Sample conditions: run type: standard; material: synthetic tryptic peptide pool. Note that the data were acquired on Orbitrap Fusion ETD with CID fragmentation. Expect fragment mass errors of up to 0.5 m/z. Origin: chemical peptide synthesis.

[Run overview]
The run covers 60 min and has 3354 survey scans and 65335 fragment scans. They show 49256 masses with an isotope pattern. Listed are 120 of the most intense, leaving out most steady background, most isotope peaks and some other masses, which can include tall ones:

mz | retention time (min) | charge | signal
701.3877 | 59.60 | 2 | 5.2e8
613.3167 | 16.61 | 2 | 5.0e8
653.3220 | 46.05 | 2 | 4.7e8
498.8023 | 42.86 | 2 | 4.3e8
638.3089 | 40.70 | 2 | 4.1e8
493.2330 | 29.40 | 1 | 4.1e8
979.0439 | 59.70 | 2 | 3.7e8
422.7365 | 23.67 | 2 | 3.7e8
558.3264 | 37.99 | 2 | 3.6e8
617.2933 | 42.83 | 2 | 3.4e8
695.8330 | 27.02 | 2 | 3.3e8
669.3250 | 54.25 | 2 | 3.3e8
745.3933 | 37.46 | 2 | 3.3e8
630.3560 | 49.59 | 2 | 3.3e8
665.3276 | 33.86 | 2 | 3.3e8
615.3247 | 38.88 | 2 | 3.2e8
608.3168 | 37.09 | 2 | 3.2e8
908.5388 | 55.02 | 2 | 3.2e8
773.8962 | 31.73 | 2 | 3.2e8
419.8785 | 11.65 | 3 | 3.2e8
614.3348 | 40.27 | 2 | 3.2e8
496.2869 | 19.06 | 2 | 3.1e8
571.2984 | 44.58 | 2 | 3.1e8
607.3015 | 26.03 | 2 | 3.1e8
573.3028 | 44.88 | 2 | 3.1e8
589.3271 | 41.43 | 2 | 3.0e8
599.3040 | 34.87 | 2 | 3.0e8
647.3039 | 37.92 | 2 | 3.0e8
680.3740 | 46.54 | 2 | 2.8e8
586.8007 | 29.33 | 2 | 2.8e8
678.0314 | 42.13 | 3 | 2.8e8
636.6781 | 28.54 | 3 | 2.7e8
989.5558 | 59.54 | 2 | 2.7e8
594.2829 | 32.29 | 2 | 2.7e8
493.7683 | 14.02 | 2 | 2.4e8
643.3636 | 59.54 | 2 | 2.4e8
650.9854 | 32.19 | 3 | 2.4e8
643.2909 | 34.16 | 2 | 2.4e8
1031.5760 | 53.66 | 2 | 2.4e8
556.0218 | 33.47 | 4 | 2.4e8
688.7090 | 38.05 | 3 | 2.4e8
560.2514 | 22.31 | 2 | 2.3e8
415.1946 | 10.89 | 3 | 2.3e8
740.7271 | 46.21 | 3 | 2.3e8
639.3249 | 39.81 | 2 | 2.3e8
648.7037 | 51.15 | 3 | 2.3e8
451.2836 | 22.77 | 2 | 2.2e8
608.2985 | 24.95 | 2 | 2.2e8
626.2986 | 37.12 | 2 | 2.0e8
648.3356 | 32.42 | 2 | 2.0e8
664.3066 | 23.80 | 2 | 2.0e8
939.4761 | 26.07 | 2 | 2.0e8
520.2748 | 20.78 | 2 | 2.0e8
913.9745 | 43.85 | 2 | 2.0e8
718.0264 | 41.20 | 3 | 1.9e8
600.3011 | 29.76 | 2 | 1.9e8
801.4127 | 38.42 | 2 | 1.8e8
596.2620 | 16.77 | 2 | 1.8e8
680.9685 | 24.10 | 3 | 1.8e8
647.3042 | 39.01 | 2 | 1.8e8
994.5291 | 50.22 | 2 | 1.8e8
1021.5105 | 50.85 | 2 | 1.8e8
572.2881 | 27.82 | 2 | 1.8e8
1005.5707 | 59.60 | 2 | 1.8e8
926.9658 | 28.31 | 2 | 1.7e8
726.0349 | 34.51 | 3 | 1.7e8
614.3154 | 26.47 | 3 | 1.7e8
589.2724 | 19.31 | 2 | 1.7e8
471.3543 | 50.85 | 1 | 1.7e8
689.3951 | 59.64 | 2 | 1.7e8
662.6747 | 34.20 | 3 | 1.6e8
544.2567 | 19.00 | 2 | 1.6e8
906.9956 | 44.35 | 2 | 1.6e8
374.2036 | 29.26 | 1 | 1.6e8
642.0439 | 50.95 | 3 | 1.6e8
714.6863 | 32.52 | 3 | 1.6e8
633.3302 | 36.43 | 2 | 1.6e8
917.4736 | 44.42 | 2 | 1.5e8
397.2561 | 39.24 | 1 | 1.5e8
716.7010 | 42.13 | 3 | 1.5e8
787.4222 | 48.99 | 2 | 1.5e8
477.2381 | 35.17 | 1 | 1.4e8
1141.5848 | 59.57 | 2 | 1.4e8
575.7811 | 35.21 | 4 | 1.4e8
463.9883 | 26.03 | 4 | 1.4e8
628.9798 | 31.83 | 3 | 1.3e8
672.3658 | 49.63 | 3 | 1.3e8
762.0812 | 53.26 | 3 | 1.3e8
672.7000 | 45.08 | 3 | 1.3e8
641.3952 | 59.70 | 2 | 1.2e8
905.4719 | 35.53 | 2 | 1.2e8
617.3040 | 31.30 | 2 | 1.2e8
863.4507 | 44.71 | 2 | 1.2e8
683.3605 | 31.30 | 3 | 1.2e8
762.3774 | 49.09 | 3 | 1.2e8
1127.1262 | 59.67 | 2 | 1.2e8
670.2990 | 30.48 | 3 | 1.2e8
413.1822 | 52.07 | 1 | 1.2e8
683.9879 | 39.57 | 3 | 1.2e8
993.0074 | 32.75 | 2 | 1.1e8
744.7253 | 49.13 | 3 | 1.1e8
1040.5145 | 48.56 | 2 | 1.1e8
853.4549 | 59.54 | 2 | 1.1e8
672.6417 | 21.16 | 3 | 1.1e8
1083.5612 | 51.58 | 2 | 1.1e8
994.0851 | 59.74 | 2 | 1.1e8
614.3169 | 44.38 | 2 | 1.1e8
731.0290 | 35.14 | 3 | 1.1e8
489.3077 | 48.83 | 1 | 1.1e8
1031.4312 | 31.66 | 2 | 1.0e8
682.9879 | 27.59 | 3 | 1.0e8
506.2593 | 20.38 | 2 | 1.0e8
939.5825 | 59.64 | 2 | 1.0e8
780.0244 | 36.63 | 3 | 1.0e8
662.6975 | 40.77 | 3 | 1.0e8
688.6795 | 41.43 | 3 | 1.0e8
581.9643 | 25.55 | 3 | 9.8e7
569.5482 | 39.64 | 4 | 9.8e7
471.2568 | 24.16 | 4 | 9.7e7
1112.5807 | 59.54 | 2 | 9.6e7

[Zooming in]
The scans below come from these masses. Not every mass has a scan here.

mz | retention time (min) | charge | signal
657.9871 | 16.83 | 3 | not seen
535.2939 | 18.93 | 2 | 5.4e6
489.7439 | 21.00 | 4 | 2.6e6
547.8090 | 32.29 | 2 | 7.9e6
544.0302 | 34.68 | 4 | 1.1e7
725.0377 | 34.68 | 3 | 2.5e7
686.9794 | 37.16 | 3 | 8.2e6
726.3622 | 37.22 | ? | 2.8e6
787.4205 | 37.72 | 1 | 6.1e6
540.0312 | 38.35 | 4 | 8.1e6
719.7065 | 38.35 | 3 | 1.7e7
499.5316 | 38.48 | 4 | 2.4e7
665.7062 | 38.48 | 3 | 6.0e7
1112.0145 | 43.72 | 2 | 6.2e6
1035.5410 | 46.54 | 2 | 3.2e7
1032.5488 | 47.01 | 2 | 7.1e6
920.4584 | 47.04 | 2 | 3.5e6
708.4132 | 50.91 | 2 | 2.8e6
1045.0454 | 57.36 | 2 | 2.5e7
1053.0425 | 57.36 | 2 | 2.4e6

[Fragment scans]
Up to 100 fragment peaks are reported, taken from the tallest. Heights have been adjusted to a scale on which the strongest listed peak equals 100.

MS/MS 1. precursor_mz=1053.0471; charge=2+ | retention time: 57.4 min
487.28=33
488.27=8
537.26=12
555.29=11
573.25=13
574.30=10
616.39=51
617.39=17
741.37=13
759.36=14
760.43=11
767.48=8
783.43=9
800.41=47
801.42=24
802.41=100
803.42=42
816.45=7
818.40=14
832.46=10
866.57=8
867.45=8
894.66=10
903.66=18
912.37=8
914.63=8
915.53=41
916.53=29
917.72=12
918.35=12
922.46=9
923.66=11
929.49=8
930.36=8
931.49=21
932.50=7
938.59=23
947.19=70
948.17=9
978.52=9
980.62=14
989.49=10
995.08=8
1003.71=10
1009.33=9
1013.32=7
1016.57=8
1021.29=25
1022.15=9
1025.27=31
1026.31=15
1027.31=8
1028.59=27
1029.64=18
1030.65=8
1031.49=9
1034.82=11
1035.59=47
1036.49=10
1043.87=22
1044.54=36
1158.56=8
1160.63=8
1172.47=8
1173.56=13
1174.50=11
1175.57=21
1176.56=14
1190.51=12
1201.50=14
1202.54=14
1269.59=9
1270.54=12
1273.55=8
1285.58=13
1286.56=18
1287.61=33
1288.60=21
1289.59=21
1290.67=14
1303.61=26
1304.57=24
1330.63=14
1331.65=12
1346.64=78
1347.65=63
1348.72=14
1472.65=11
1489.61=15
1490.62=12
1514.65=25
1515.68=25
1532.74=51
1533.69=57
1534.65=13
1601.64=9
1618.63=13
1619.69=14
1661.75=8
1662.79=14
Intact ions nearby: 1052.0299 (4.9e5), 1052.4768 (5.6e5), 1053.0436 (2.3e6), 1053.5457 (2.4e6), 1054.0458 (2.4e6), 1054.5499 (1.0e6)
Top hit: VLSGSEWGNM(ox)LLWEGGLIK
Certainty: almost certain, 99%
Alternatives: n/a
Annotation: 487.28 = y5 | 616.39 = y6 | 802.41 = y7 | 915.53 = y8 | 1028.59 = y9 | 1175.57 = y10 | 1289.59 = y11 | 1346.64 = y12 | 1532.74 = y13 | 1661.75 = y14 | 903.66 = y16(2+) | 947.19 = y17(2+) | 1003.71 = y18(2+) | 573.25 = b6 | 759.36 = b7 | 816.45 = b8 | 930.36 = b9 | 1190.51 = b11 | 1303.61 = b12 | 1489.61 = b13 | 1158.56 = y10-17 | 555.29 = b6-18 | 741.37 = b7-18 | 912.37 = b9-18 | 1172.47 = b11-18 | 1285.58 = b12-18 | 1286.56 = b12-17 | 1472.65 = b13-17 | 1043.87 = prec-18(2+) | 488.27 = y5 M+1 | 617.39 = y6 M+1 | 803.42 = y7 M+1 | 916.53 = y8 M+1 | 1029.64 = y9 M+1 | 1176.56 = y10 M+1 | 1290.67 = y11 M+1 | 1304.57 = b12 M+1 | 1347.65 = y12 M+1 | 1490.62 = b13 M+1 | 1533.69 = y13 M+1

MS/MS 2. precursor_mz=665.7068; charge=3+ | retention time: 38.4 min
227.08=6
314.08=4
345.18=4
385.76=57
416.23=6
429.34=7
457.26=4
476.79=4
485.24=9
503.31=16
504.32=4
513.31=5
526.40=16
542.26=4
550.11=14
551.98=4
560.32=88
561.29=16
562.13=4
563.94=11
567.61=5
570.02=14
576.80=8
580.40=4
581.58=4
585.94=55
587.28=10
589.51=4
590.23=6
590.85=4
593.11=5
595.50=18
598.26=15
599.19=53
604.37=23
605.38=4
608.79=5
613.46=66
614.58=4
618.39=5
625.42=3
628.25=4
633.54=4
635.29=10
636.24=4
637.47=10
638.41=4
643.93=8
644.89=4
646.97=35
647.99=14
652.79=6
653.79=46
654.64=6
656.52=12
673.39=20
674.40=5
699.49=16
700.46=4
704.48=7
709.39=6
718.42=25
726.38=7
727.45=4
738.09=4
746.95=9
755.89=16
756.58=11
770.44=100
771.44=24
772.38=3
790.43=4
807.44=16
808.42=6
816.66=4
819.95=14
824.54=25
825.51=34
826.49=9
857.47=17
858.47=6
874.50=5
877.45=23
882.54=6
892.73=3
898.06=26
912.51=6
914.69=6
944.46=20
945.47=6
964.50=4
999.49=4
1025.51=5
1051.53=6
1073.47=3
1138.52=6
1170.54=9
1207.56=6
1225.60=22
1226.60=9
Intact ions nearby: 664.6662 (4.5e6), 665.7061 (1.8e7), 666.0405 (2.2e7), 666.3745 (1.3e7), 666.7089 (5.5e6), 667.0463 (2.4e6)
Top hit: SIFHLKVPESSPIGSAIGR
Certainty: almost certain, 99%
Alternatives: n/a
Annotation: 345.18 = y3 | 416.23 = y4 | 503.31 = y5 | 560.32 = y6 | 673.39 = y7 | 770.44 = y8 | 385.76 = y8(2+) | 857.47 = y9 | 429.34 = y9(2+) | 944.46 = y10 | 1073.47 = y11 | 1170.54 = y12 | 585.94 = y12(2+) | 635.29 = y13(2+) | 699.49 = y14(2+) | 755.89 = y15(2+) | 824.54 = y16(2+) | 550.11 = y16(3+) | 898.06 = y17(2+) | 599.19 = y17(3+) | 485.24 = b4 | 598.26 = b5 | 726.38 = b6 | 825.51 = b7 | 1051.53 = b9 | 526.40 = b9(2+) | 1138.52 = b10 | 570.02 = b10(2+) | 1225.60 = b11 | 613.46 = b11(2+) | 718.42 = b13(2+) | 790.43 = b15(2+) | 882.54 = b17(2+) | 542.26 = y6-18 | 807.44 = b7-18 | 604.37 = b11-18(2+) | 746.95 = b14(2+) or y15-18(2+) | 504.32 = y5 M+1 | 561.29 = y6 M+1 | 674.40 = y7 M+1 | 727.45 = b6 M+1 | 771.44 = y8 M+1 | 826.49 = b7 M+1 | 858.47 = y9 M+1 | 945.47 = y10 M+1 | 1226.60 = b11 M+1

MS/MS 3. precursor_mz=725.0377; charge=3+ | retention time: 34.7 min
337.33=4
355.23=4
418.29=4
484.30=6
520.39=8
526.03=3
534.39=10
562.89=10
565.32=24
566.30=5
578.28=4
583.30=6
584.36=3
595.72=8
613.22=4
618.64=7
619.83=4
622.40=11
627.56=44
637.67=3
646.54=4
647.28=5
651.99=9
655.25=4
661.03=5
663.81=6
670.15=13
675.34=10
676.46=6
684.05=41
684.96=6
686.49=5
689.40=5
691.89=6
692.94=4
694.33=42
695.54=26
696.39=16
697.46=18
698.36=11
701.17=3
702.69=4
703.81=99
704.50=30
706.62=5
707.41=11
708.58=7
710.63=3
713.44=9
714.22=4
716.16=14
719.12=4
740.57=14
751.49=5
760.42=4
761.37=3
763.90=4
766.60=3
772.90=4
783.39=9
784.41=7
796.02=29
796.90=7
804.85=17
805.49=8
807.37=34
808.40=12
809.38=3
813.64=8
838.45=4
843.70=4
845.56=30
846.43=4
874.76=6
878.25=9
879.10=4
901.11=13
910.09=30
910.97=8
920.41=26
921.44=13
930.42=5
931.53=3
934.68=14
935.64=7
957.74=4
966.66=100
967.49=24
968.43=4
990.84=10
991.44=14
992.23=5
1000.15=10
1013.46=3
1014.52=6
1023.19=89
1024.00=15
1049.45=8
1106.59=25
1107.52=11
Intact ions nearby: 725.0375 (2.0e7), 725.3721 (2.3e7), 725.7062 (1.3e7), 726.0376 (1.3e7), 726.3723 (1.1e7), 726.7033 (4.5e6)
Top hit: KLIEVAEM(ox)HGELIEFNER
Certainty: almost certain, 99%
Alternatives: n/a
Annotation: 418.29 = y3 | 565.32 = y4 | 694.33 = y5 | 807.37 = y6 | 920.41 = y7 | 1049.45 = y8 | 1106.59 = y9 | 622.40 = y10(2+) | 760.42 = y12(2+) | 845.56 = y14(2+) | 910.09 = y15(2+) | 966.66 = y16(2+) | 1023.19 = y17(2+) | 355.23 = b3 | 484.30 = b4 | 583.30 = b5 | 783.39 = b7 | 930.42 = b8 | 534.39 = b9(2+) | 562.89 = b10(2+) | 627.56 = b11(2+) | 684.05 = b12(2+) | 740.57 = b13(2+) | 804.85 = b14(2+) | 1000.15 = b17(2+) | 901.11 = y15-18(2+) | 796.02 = y13(2+) or b14-18(2+) | 566.30 = y4 M+1 | 808.40 = y6 M+1 | 921.44 = y7 M+1 | 931.53 = b8 M+1 | 1107.52 = y9 M+1

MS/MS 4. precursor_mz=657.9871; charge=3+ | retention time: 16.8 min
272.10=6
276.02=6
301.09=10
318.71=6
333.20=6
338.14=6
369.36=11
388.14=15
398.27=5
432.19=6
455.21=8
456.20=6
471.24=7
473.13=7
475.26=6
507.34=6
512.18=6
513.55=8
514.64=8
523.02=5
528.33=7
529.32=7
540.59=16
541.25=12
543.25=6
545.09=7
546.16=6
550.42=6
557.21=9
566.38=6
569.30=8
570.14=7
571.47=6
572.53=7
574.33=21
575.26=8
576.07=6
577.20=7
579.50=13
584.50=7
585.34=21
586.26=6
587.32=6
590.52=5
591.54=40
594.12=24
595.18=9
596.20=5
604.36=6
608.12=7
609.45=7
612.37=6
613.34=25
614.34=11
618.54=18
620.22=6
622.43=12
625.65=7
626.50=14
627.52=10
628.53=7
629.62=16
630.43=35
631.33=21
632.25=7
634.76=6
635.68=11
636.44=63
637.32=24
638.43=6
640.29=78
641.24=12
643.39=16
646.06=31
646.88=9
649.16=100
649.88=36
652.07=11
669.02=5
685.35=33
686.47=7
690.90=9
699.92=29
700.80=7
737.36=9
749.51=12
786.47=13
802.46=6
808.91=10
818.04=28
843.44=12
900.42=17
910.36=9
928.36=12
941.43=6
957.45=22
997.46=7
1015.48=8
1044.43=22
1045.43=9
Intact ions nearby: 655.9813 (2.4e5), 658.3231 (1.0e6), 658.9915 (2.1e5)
Top hit: SLHHVPDSASGM(ox)TPGLGHR
Certainty: almost certain, 99%
Alternatives: n/a
Annotation: 636.44 = y6 | 737.36 = y7 | 941.43 = y9 | 471.24 = y9(2+) | 550.42 = y11(2+) | 699.92 = y14(2+) | 749.51 = y15(2+) | 818.04 = y16(2+) | 591.54 = y17(3+) | 338.14 = b3 | 475.26 = b4 | 574.33 = b5 | 786.47 = b7 | 618.54 = b12(2+) | 369.36 = y3 or y7(2+) | 575.26 = b5 M+1 | 637.32 = y6 M+1

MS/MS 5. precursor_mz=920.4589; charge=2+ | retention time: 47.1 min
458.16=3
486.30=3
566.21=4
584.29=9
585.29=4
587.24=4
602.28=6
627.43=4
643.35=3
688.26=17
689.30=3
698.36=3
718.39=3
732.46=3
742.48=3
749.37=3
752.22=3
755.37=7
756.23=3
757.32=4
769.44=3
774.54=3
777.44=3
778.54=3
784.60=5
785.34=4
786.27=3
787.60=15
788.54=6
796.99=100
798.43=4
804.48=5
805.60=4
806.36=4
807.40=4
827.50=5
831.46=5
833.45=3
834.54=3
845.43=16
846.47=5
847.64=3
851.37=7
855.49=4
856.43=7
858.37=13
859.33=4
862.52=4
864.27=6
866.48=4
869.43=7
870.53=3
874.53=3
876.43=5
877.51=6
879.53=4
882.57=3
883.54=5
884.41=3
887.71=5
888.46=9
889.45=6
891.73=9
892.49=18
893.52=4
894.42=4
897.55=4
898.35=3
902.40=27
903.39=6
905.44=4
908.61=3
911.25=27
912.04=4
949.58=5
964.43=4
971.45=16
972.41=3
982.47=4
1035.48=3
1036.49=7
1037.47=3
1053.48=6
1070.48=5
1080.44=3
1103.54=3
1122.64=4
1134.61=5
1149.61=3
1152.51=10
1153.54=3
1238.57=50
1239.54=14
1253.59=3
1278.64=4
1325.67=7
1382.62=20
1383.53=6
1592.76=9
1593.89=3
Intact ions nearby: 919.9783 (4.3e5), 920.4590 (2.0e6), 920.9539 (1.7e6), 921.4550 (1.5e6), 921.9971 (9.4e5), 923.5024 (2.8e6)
Top hit: SC(cam)PLGSPAVLAVTTGWSH
Certainty: almost certain, 99%
Alternatives: n/a
Annotation: 587.24 = y5 | 688.26 = y6 | 858.37 = y8 | 971.45 = y9 | 1070.48 = y10 | 1238.57 = y12 | 1325.67 = y13 | 1382.62 = y14 | 1592.76 = y16 | 796.99 = y16(2+) | 458.16 = b4 | 602.28 = b6 | 869.43 = b9 | 982.47 = b10 | 1053.48 = b11 | 1152.51 = b12 | 1253.59 = b13 | 584.29 = b6-18 | 752.22 = b8-18 | 851.37 = b9-18 | 964.43 = b10-18 | 1035.48 = b11-18 | 1134.61 = b12-18 | 911.25 = prec-18(2+) | 585.29 = b6-18 M+1 | 689.30 = y6 M+1 | 859.33 = y8 M+1 | 870.53 = b9 M+1 | 972.41 = y9 M+1 | 1153.54 = b12 M+1 | 1239.54 = y12 M+1 | 1383.53 = y14 M+1 | 1593.89 = y16 M+1

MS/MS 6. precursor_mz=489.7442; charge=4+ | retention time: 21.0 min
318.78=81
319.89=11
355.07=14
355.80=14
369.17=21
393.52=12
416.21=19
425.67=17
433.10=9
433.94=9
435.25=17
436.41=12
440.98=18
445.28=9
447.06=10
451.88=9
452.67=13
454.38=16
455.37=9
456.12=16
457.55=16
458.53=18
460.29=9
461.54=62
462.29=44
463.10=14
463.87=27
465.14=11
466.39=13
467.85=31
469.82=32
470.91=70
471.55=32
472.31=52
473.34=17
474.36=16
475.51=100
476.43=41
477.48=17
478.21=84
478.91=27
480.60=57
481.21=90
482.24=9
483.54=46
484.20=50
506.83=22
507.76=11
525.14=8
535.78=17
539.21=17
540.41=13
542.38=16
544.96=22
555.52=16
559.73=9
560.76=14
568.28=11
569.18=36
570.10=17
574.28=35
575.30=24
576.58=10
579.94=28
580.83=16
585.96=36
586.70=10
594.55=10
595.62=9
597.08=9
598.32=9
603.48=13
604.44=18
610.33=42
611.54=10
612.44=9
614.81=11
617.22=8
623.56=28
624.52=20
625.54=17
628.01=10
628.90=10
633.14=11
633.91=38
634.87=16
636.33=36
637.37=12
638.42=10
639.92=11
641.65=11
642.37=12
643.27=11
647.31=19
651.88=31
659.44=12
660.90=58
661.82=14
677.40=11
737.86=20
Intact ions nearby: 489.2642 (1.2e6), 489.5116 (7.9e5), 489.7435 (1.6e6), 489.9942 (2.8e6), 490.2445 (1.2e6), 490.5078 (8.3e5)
Relative to scan 4, this peptide measures about 15.99 Da lighter. Recurring here: that scan's b5 and y6. Moved by the same mass, divided by the ion's charge: scan 4's b12(2+) to 610.33, y11(2+) to 542.38.
Top hit: SLHHVPDSASGMTPGLGHR
Certainty: almost certain, 99%
Alternatives: n/a
Annotation: 369.17 = y3 | 539.21 = y5 | 636.33 = y6 | 542.38 = y11(2+) | 585.96 = y12(2+) | 574.28 = b5 | 544.96 = b11(2+) | 610.33 = b12(2+) | 660.90 = b13(2+) | 637.37 = y6 M+1

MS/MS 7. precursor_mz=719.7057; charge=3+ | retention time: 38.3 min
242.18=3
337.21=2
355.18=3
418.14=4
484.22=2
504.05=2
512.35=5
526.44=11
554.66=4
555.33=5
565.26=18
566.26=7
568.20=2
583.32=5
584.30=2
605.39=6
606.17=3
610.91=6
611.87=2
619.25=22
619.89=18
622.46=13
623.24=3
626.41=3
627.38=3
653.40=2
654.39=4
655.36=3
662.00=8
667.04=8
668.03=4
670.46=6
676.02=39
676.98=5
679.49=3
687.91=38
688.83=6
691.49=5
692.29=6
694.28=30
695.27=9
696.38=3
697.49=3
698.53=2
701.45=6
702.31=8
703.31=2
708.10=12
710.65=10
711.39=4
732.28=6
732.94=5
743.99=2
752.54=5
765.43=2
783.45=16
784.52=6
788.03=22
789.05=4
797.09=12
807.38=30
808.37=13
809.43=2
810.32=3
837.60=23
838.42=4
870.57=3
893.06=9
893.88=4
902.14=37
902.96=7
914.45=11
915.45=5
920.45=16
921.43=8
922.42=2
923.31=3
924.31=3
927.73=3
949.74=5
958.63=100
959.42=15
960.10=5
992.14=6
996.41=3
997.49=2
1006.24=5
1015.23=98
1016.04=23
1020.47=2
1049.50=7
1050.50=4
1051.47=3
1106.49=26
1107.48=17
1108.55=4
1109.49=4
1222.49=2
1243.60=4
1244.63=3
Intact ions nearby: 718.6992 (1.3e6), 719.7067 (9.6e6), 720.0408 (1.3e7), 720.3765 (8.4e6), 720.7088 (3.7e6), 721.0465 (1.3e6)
Compared with scan 3, this peptide measures about 16.00 Da lighter. Shared peaks include scan 3's y3, y4, y5, y6, y7, y8, y9 and y10(2+). Moved by the same mass, divided by the ion's charge: that scan's b8 to 914.45, b9(2+) to 526.44, b11(2+) to 619.25, b12(2+) to 676.02, b14(2+) to 797.09.
Top hit: KLIEVAEMHGELIEFNER
Certainty: almost certain, 99%
Alternatives: n/a
Annotation: 418.14 = y3 | 565.26 = y4 | 694.28 = y5 | 807.38 = y6 | 920.45 = y7 | 1049.50 = y8 | 1106.49 = y9 | 1243.60 = y10 | 622.46 = y10(2+) | 687.91 = y11(2+) | 837.60 = y14(2+) | 902.14 = y15(2+) | 958.63 = y16(2+) | 1015.23 = y17(2+) | 242.18 = b2 | 355.18 = b3 | 484.22 = b4 | 583.32 = b5 | 654.39 = b6 | 783.45 = b7 | 914.45 = b8 | 526.44 = b9(2+) | 619.25 = b11(2+) | 676.02 = b12(2+) | 797.09 = b14(2+) | 893.06 = y15-18(2+) | 337.21 = b3-18 | 765.43 = b7-18 | 788.03 = y13(2+) or b14-18(2+) | 566.26 = y4 M+1 | 584.30 = b5 M+1 | 695.27 = y5 M+1 | 784.52 = b7 M+1 | 808.37 = y6 M+1 | 915.45 = b8 M+1 | 921.43 = y7 M+1 | 1050.50 = y8 M+1 | 1107.48 = y9 M+1 | 1244.63 = y10 M+1

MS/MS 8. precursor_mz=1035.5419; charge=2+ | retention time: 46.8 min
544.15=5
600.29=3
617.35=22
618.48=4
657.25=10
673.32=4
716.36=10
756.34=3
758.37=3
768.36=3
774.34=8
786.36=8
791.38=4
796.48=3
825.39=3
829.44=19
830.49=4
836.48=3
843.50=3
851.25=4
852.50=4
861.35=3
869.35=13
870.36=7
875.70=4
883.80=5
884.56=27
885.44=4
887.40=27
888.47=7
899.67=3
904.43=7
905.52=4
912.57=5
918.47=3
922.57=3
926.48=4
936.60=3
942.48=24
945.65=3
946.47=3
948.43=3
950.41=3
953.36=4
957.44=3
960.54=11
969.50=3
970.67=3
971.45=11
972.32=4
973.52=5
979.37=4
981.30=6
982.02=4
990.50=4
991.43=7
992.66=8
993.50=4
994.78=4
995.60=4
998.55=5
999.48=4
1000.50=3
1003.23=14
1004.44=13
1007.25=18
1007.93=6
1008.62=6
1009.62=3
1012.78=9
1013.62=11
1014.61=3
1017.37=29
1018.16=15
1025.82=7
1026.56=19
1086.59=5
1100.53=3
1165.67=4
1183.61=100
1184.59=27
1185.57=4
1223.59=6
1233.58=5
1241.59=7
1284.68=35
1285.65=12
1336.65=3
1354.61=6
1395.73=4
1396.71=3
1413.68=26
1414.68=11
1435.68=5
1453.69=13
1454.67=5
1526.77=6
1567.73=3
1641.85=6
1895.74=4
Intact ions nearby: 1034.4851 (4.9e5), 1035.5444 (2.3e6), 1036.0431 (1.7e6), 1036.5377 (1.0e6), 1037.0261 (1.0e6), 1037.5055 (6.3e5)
Top hit: AEDIDIETPGSILVNTNLR
Certainty: almost certain, 99%
Alternatives: n/a
Annotation: 617.35 = y5 | 716.36 = y6 | 829.44 = y7 | 942.48 = y8 | 1086.59 = y10 | 1183.61 = y11 | 1284.68 = y12 | 1413.68 = y13 | 1526.77 = y14 | 1641.85 = y15 | 544.15 = b5 | 657.25 = b6 | 786.36 = b7 | 887.40 = b8 | 1241.59 = b12 | 1354.61 = b13 | 1453.69 = b14 | 1567.73 = b15 | 600.29 = y5-17 | 1165.67 = y11-18 | 1395.73 = y13-18 | 768.36 = b7-18 | 869.35 = b8-18 | 1223.59 = b12-18 | 1336.65 = b13-18 | 1435.68 = b14-18 | 758.37 = a7 | 1026.56 = prec-18(2+) | 618.48 = y5 M+1 | 830.49 = y7 M+1 | 888.47 = b8 M+1 | 1184.59 = y11 M+1 | 1285.65 = y12 M+1 | 1414.68 = y13 M+1 | 1454.67 = b14 M+1

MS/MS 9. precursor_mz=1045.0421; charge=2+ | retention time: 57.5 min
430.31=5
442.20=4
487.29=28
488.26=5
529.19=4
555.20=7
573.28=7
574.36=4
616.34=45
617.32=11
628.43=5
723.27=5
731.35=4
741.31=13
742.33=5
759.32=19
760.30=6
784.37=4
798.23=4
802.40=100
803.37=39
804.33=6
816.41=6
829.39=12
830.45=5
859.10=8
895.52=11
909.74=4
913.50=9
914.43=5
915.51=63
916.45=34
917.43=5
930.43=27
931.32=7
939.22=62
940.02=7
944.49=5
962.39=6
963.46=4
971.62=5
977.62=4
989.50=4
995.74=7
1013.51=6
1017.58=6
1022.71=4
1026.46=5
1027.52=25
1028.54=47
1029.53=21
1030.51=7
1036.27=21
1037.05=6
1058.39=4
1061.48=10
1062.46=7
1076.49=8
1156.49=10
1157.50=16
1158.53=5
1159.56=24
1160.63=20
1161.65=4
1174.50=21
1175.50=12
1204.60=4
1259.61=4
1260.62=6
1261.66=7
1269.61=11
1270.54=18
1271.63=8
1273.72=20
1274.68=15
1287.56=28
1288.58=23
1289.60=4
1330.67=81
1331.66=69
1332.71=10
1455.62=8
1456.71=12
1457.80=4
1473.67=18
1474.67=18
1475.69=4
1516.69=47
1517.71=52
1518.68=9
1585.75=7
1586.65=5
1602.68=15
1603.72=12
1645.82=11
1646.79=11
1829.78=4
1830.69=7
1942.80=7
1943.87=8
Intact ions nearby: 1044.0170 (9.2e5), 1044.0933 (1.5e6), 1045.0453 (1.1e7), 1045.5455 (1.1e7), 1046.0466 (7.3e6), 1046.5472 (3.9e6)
Compared with scan 1, this peptide measures about 16.01 Da lighter. Recurring here: scan 1's b7, b8, b9, y5, y6, y7, y8 and y9. Moved by the same mass: scan 1's b11 to 1174.50, b12 to 1287.56, b13 to 1473.67, y10 to 1159.56, y11 to 1273.72.
Top hit: VLSGSEWGNMLLWEGGLIK
Certainty: almost certain, 99%
Alternatives: n/a
Annotation: 430.31 = y4 | 487.29 = y5 | 616.34 = y6 | 802.40 = y7 | 915.51 = y8 | 1028.54 = y9 | 1159.56 = y10 | 1273.72 = y11 | 1330.67 = y12 | 1516.69 = y13 | 1645.82 = y14 | 895.52 = y16(2+) | 939.22 = y17(2+) | 573.28 = b6 | 759.32 = b7 | 816.41 = b8 | 930.43 = b9 | 1061.48 = b10 | 1174.50 = b11 | 1287.56 = b12 | 1473.67 = b13 | 1602.68 = b14 | 1829.78 = b17 | 1942.80 = b18 | 784.37 = y7-18 | 555.20 = b6-18 | 741.31 = b7-18 | 1156.49 = b11-18 | 1157.50 = b11-17 | 1269.61 = b12-18 | 1270.54 = b12-17 | 1455.62 = b13-18 | 1456.71 = b13-17 | 1585.75 = b14-17 | 731.35 = a7 | 1259.61 = a12 | 1036.27 = prec-18(2+) | 488.26 = y5 M+1 | 617.32 = y6 M+1 | 760.30 = b7 M+1 | 803.37 = y7 M+1 | 916.45 = y8 M+1 | 931.32 = b9 M+1 | 1029.53 = y9 M+1 | 1062.46 = b10 M+1 | 1158.53 = b11-17 M+1 | 1160.63 = y10 M+1 | 1175.50 = b11 M+1 | 1271.63 = b12-17 M+1 | 1274.68 = y11 M+1 | 1288.58 = b12 M+1 | 1331.66 = y12 M+1 | 1457.80 = b13-17 M+1 | 1474.67 = b13 M+1 | 1517.71 = y13 M+1 | 1586.65 = b14-17 M+1 | 1603.72 = b14 M+1 | 1646.79 = y14 M+1 | 1943.87 = b18 M+1

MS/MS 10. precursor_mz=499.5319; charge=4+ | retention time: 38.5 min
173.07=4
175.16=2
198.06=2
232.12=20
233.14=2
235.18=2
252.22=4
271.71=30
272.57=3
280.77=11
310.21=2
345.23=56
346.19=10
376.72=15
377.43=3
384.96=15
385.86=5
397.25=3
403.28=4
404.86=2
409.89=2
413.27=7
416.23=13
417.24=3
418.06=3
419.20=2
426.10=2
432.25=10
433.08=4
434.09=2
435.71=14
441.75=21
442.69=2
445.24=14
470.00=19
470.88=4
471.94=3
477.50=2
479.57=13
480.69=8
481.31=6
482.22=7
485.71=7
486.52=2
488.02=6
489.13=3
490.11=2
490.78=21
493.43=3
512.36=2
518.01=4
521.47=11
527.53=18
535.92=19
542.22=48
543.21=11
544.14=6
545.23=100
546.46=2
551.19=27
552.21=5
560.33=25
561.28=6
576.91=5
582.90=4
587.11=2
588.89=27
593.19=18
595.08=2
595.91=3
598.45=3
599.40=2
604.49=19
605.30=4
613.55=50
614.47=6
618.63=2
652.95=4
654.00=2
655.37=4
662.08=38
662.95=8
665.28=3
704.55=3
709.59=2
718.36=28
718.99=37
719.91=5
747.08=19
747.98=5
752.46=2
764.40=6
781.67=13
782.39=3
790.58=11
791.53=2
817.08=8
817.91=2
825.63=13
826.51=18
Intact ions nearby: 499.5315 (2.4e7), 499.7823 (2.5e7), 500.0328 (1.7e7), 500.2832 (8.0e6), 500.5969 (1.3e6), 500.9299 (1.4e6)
Same neutral mass as scan 2, at another charge and at about the same time. Recurring here: scan 2's b5, b7, b11(2+), b13(2+), b15(2+), y3, y4 and y6.
Top hit: SIFHLKVPESSPIGSAIGR
Certainty: almost certain, 99%
Alternatives: n/a
Annotation: 232.12 = y2 | 345.23 = y3 | 416.23 = y4 | 560.33 = y6 | 280.77 = y6(2+) | 598.45 = b5 | 825.63 = b7 | 613.55 = b11(2+) | 662.08 = b12(2+) | 441.75 = b12(3+) | 718.36 = b13(2+) | 479.57 = b13(3+) | 790.58 = b15(2+) | 527.53 = b15(3+) | 551.19 = b16(3+) | 588.89 = b17(3+) | 604.49 = b11-18(2+) | 781.67 = b15-18(2+) | 747.08 = b14(2+) or y15-18(2+) | 417.24 = y4 M+1 | 561.28 = y6 M+1

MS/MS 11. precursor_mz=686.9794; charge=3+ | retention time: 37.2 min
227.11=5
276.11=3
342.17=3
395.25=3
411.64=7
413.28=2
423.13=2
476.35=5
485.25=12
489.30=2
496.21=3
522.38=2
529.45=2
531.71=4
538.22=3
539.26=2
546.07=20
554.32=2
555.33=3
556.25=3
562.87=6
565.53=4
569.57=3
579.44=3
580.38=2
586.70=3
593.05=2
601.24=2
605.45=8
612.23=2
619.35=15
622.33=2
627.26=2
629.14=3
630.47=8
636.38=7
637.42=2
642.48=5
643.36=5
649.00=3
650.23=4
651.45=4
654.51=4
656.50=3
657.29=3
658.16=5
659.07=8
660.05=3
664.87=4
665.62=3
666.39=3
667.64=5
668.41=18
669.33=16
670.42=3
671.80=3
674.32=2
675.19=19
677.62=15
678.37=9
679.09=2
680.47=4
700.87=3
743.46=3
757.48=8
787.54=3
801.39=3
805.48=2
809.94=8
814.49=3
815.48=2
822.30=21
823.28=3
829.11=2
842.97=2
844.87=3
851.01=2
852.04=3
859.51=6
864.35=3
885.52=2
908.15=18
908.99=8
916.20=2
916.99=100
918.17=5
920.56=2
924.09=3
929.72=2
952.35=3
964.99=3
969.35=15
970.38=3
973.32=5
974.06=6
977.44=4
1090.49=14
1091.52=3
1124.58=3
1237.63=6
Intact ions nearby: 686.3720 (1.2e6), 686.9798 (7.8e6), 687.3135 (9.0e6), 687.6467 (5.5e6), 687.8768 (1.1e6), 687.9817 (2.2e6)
Top hit: IIDVNDHSPVFFENEM(ox)H
Certainty: almost certain, 99%
Alternatives: n/a
Annotation: 546.07 = y4 | 675.19 = y5 | 822.30 = y6 | 969.35 = y7 | 485.25 = y7(2+) | 916.99 = y15(2+) | 227.11 = b2 | 342.17 = b3 | 555.33 = b5 | 1090.49 = b10 | 1237.63 = b11 | 619.35 = b11(2+) | 757.48 = b13(2+) | 538.22 = b5-17 | 908.15 = y15-18(2+) or y15-17(2+) | 823.28 = y6 M+1 | 970.38 = y7 M+1 | 1091.52 = b10 M+1

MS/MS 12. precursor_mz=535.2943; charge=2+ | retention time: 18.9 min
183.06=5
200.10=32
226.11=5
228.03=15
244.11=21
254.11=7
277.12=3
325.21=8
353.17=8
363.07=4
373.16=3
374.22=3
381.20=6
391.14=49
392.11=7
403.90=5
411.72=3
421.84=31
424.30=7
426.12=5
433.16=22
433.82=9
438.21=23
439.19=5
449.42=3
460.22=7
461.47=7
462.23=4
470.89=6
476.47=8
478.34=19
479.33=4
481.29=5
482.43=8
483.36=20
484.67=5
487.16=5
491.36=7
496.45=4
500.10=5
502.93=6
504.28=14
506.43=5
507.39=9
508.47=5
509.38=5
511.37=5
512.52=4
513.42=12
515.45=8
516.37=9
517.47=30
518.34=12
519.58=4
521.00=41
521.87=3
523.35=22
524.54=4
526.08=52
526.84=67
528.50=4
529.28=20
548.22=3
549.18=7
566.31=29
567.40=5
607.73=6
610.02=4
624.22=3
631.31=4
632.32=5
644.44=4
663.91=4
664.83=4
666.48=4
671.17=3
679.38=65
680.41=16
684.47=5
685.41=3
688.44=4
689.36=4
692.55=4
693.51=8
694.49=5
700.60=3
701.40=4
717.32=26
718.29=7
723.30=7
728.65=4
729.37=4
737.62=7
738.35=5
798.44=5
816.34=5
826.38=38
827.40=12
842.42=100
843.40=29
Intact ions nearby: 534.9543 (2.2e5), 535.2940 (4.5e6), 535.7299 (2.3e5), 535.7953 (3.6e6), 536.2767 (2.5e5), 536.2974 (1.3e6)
Top hit: NLYLQGHPK
Certainty: almost certain, 99%
Alternatives: n/a
Annotation: 244.11 = y2 | 381.20 = y3 | 438.21 = y4 | 566.31 = y5 | 679.38 = y6 | 842.42 = y7 | 421.84 = y7(2+) | 478.34 = y8(2+) | 228.03 = b2 | 391.14 = b3 | 504.28 = b4 | 632.32 = b5 | 826.38 = b7 | 226.11 = y2-18 | 373.16 = b3-18 | 374.22 = b3-17 | 200.10 = a2 | 526.08 = prec-18(2+) | 392.11 = b3 M+1 | 439.19 = y4 M+1 | 567.40 = y5 M+1 | 680.41 = y6 M+1 | 827.40 = b7 M+1 | 843.40 = y7 M+1

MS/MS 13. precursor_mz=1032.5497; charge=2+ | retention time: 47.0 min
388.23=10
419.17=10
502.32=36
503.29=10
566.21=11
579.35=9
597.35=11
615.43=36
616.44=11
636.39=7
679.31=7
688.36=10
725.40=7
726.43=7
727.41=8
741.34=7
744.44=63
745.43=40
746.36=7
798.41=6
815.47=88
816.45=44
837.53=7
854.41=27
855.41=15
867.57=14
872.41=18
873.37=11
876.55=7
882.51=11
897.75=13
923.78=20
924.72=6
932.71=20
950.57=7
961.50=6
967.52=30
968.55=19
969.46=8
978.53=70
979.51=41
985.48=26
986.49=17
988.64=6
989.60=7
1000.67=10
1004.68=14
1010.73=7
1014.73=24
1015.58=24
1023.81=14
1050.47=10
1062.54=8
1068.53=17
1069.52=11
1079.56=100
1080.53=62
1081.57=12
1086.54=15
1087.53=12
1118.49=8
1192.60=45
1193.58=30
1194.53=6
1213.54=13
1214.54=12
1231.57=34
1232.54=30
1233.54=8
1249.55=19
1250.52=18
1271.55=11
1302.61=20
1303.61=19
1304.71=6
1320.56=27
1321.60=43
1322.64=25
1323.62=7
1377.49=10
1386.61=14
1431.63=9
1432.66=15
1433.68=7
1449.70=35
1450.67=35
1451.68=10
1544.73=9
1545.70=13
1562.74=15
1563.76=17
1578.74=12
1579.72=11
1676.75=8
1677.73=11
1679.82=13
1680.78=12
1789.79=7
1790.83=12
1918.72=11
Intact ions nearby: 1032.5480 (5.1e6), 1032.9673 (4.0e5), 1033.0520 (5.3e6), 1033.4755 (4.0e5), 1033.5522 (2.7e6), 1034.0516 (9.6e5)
Top hit: SILATEQEITYAELNLQK
Certainty: almost certain, 99%
Alternatives: n/a
Annotation: 388.23 = y3 | 502.32 = y4 | 615.43 = y5 | 744.44 = y6 | 815.47 = y7 | 978.53 = y8 | 1079.56 = y9 | 1192.60 = y10 | 1321.60 = y11 | 1449.70 = y12 | 1578.74 = y13 | 1679.82 = y14 | 932.71 = y16(2+) | 872.41 = b8 | 985.48 = b9 | 1086.54 = b10 | 1249.55 = b11 | 1320.56 = b12 | 1562.74 = b14 | 1676.75 = b15 | 1789.79 = b16 | 727.41 = y6-17 | 798.41 = y7-17 | 961.50 = y8-17 | 1062.54 = y9-17 | 854.41 = b8-18 | 967.52 = b9-18 | 1068.53 = b10-18 | 1231.57 = b11-18 | 1302.61 = b12-18 | 1432.66 = b13-17 | 1544.73 = b14-18 | 1545.70 = b14-17 | 597.35 = b6-18 or y5-18 | 1023.81 = prec-18(2+) | 503.29 = y4 M+1 | 616.44 = y5 M+1 | 745.43 = y6 M+1 | 816.45 = y7 M+1 | 873.37 = b8 M+1 | 968.55 = b9-18 M+1 | 979.51 = y8 M+1 | 986.49 = b9 M+1 | 1080.53 = y9 M+1 | 1087.53 = b10 M+1 | 1193.58 = y10 M+1 | 1232.54 = b11-18 M+1 | 1250.52 = b11 M+1 | 1322.64 = y11 M+1 | 1433.68 = b13-17 M+1 | 1450.67 = y12 M+1 | 1563.76 = b14 M+1 | 1579.72 = y13 M+1 | 1680.78 = y14 M+1

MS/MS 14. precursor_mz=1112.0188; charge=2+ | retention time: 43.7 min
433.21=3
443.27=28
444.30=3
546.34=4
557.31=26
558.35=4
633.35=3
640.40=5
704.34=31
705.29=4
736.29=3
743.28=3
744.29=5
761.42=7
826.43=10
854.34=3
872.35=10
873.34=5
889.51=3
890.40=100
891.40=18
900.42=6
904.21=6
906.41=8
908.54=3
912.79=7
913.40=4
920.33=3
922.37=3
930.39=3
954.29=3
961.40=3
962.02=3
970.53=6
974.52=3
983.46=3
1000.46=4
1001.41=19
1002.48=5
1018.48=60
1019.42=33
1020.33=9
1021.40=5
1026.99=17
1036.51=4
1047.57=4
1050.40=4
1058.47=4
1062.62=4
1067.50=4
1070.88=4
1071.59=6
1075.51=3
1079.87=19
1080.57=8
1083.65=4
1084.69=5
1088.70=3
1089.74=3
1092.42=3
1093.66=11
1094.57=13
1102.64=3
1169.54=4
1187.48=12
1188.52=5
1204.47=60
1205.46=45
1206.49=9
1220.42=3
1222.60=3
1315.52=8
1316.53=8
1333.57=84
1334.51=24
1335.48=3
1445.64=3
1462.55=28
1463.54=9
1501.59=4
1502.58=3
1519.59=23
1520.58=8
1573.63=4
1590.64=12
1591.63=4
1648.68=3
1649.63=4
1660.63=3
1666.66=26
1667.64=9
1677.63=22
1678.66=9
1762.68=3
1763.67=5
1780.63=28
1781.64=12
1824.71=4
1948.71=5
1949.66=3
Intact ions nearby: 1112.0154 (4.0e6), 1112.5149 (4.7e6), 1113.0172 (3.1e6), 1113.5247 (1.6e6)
Top hit: VAIDFSQEEWQWM(ox)NPAQK
Certainty: almost certain, 99%
Alternatives: n/a
Annotation: 443.27 = y4 | 557.31 = y5 | 704.34 = y6 | 1018.48 = y8 | 1204.47 = y9 | 1333.57 = y10 | 1462.55 = y11 | 1590.64 = y12 | 1677.63 = y13 | 1824.71 = y14 | 970.53 = y15(2+) | 1026.99 = y16(2+) | 1062.62 = y17(2+) | 546.34 = b5 | 633.35 = b6 | 761.42 = b7 | 1519.59 = b12 | 1666.66 = b13 | 1780.63 = b14 | 1948.71 = b16 | 1000.46 = y8-18 | 1445.64 = y11-17 | 1573.63 = y12-17 | 1660.63 = y13-17 | 743.28 = b7-18 | 744.29 = b7-17 | 1501.59 = b12-18 | 1648.68 = b13-18 | 1649.63 = b13-17 | 1762.68 = b14-18 | 1763.67 = b14-17 | 872.35 = b8-18 or y7-18 | 890.40 = y7 or b8 | 1001.41 = b9-18 or y8-17 | 1187.48 = b10-18 or y9-17 | 1315.52 = b11-18 or y10-18 | 1316.53 = b11-17 or y10-17 | 444.30 = y4 M+1 | 558.35 = y5 M+1 | 705.29 = y6 M+1 | 1334.51 = y10 M+1 | 1463.54 = y11 M+1 | 1520.58 = b12 M+1 | 1591.63 = y12 M+1 | 1667.64 = b13 M+1 | 1678.66 = y13 M+1 | 1781.64 = b14 M+1 | 1949.66 = b16 M+1

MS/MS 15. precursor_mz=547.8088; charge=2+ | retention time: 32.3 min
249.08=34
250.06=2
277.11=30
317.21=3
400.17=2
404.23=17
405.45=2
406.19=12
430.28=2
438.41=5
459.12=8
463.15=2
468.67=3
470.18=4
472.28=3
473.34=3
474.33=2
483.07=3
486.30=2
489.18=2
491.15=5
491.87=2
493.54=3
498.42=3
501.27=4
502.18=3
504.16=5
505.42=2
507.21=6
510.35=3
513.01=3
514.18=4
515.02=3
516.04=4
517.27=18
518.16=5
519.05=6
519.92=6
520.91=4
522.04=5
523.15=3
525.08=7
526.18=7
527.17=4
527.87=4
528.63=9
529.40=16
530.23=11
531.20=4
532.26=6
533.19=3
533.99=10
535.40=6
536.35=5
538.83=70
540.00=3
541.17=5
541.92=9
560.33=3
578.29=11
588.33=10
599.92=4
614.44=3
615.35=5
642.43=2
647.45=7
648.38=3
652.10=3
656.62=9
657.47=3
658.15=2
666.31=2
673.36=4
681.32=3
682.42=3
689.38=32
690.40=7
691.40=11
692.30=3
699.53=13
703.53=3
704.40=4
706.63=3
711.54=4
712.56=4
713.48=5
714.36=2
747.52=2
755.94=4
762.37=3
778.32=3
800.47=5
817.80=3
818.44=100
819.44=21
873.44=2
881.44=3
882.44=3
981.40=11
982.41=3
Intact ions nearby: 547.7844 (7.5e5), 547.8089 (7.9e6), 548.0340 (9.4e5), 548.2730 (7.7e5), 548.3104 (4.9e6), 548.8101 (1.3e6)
Top hit: IYETAISLGK
Certainty: almost certain, 99%
Alternatives: n/a
Annotation: 317.21 = y3 | 404.23 = y4 | 517.27 = y5 | 588.33 = y6 | 689.38 = y7 | 818.44 = y8 | 981.40 = y9 | 277.11 = b2 | 406.19 = b3 | 507.21 = b4 | 578.29 = b5 | 691.40 = b6 | 778.32 = b7 | 800.47 = y8-18 | 489.18 = b4-18 | 560.33 = b5-18 | 673.36 = b6-18 | 873.44 = b8-18 | 249.08 = a2 | 538.83 = prec-18(2+) | 518.16 = y5 M+1 | 690.40 = y7 M+1 | 692.30 = b6 M+1 | 819.44 = y8 M+1 | 982.41 = y9 M+1

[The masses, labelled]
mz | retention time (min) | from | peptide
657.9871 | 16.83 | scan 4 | SLHHVPDSASGM(ox)TPGLGHR
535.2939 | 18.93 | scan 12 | NLYLQGHPK
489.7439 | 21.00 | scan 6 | SLHHVPDSASGMTPGLGHR
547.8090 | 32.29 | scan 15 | IYETAISLGK
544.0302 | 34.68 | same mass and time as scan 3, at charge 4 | KLIEVAEM(ox)HGELIEFNER
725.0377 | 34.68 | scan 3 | KLIEVAEM(ox)HGELIEFNER
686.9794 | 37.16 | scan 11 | IIDVNDHSPVFFENEM(ox)H
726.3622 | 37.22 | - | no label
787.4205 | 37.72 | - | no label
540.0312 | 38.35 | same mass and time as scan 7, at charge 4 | KLIEVAEMHGELIEFNER
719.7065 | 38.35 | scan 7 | KLIEVAEMHGELIEFNER
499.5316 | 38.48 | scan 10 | SIFHLKVPESSPIGSAIGR
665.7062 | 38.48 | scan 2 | SIFHLKVPESSPIGSAIGR
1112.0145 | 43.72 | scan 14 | VAIDFSQEEWQWM(ox)NPAQK
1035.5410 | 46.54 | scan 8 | AEDIDIETPGSILVNTNLR
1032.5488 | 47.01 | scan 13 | SILATEQEITYAELNLQK
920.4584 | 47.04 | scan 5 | SC(cam)PLGSPAVLAVTTGWSH
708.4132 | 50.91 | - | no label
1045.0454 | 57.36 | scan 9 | VLSGSEWGNMLLWEGGLIK
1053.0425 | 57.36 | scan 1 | VLSGSEWGNM(ox)LLWEGGLIK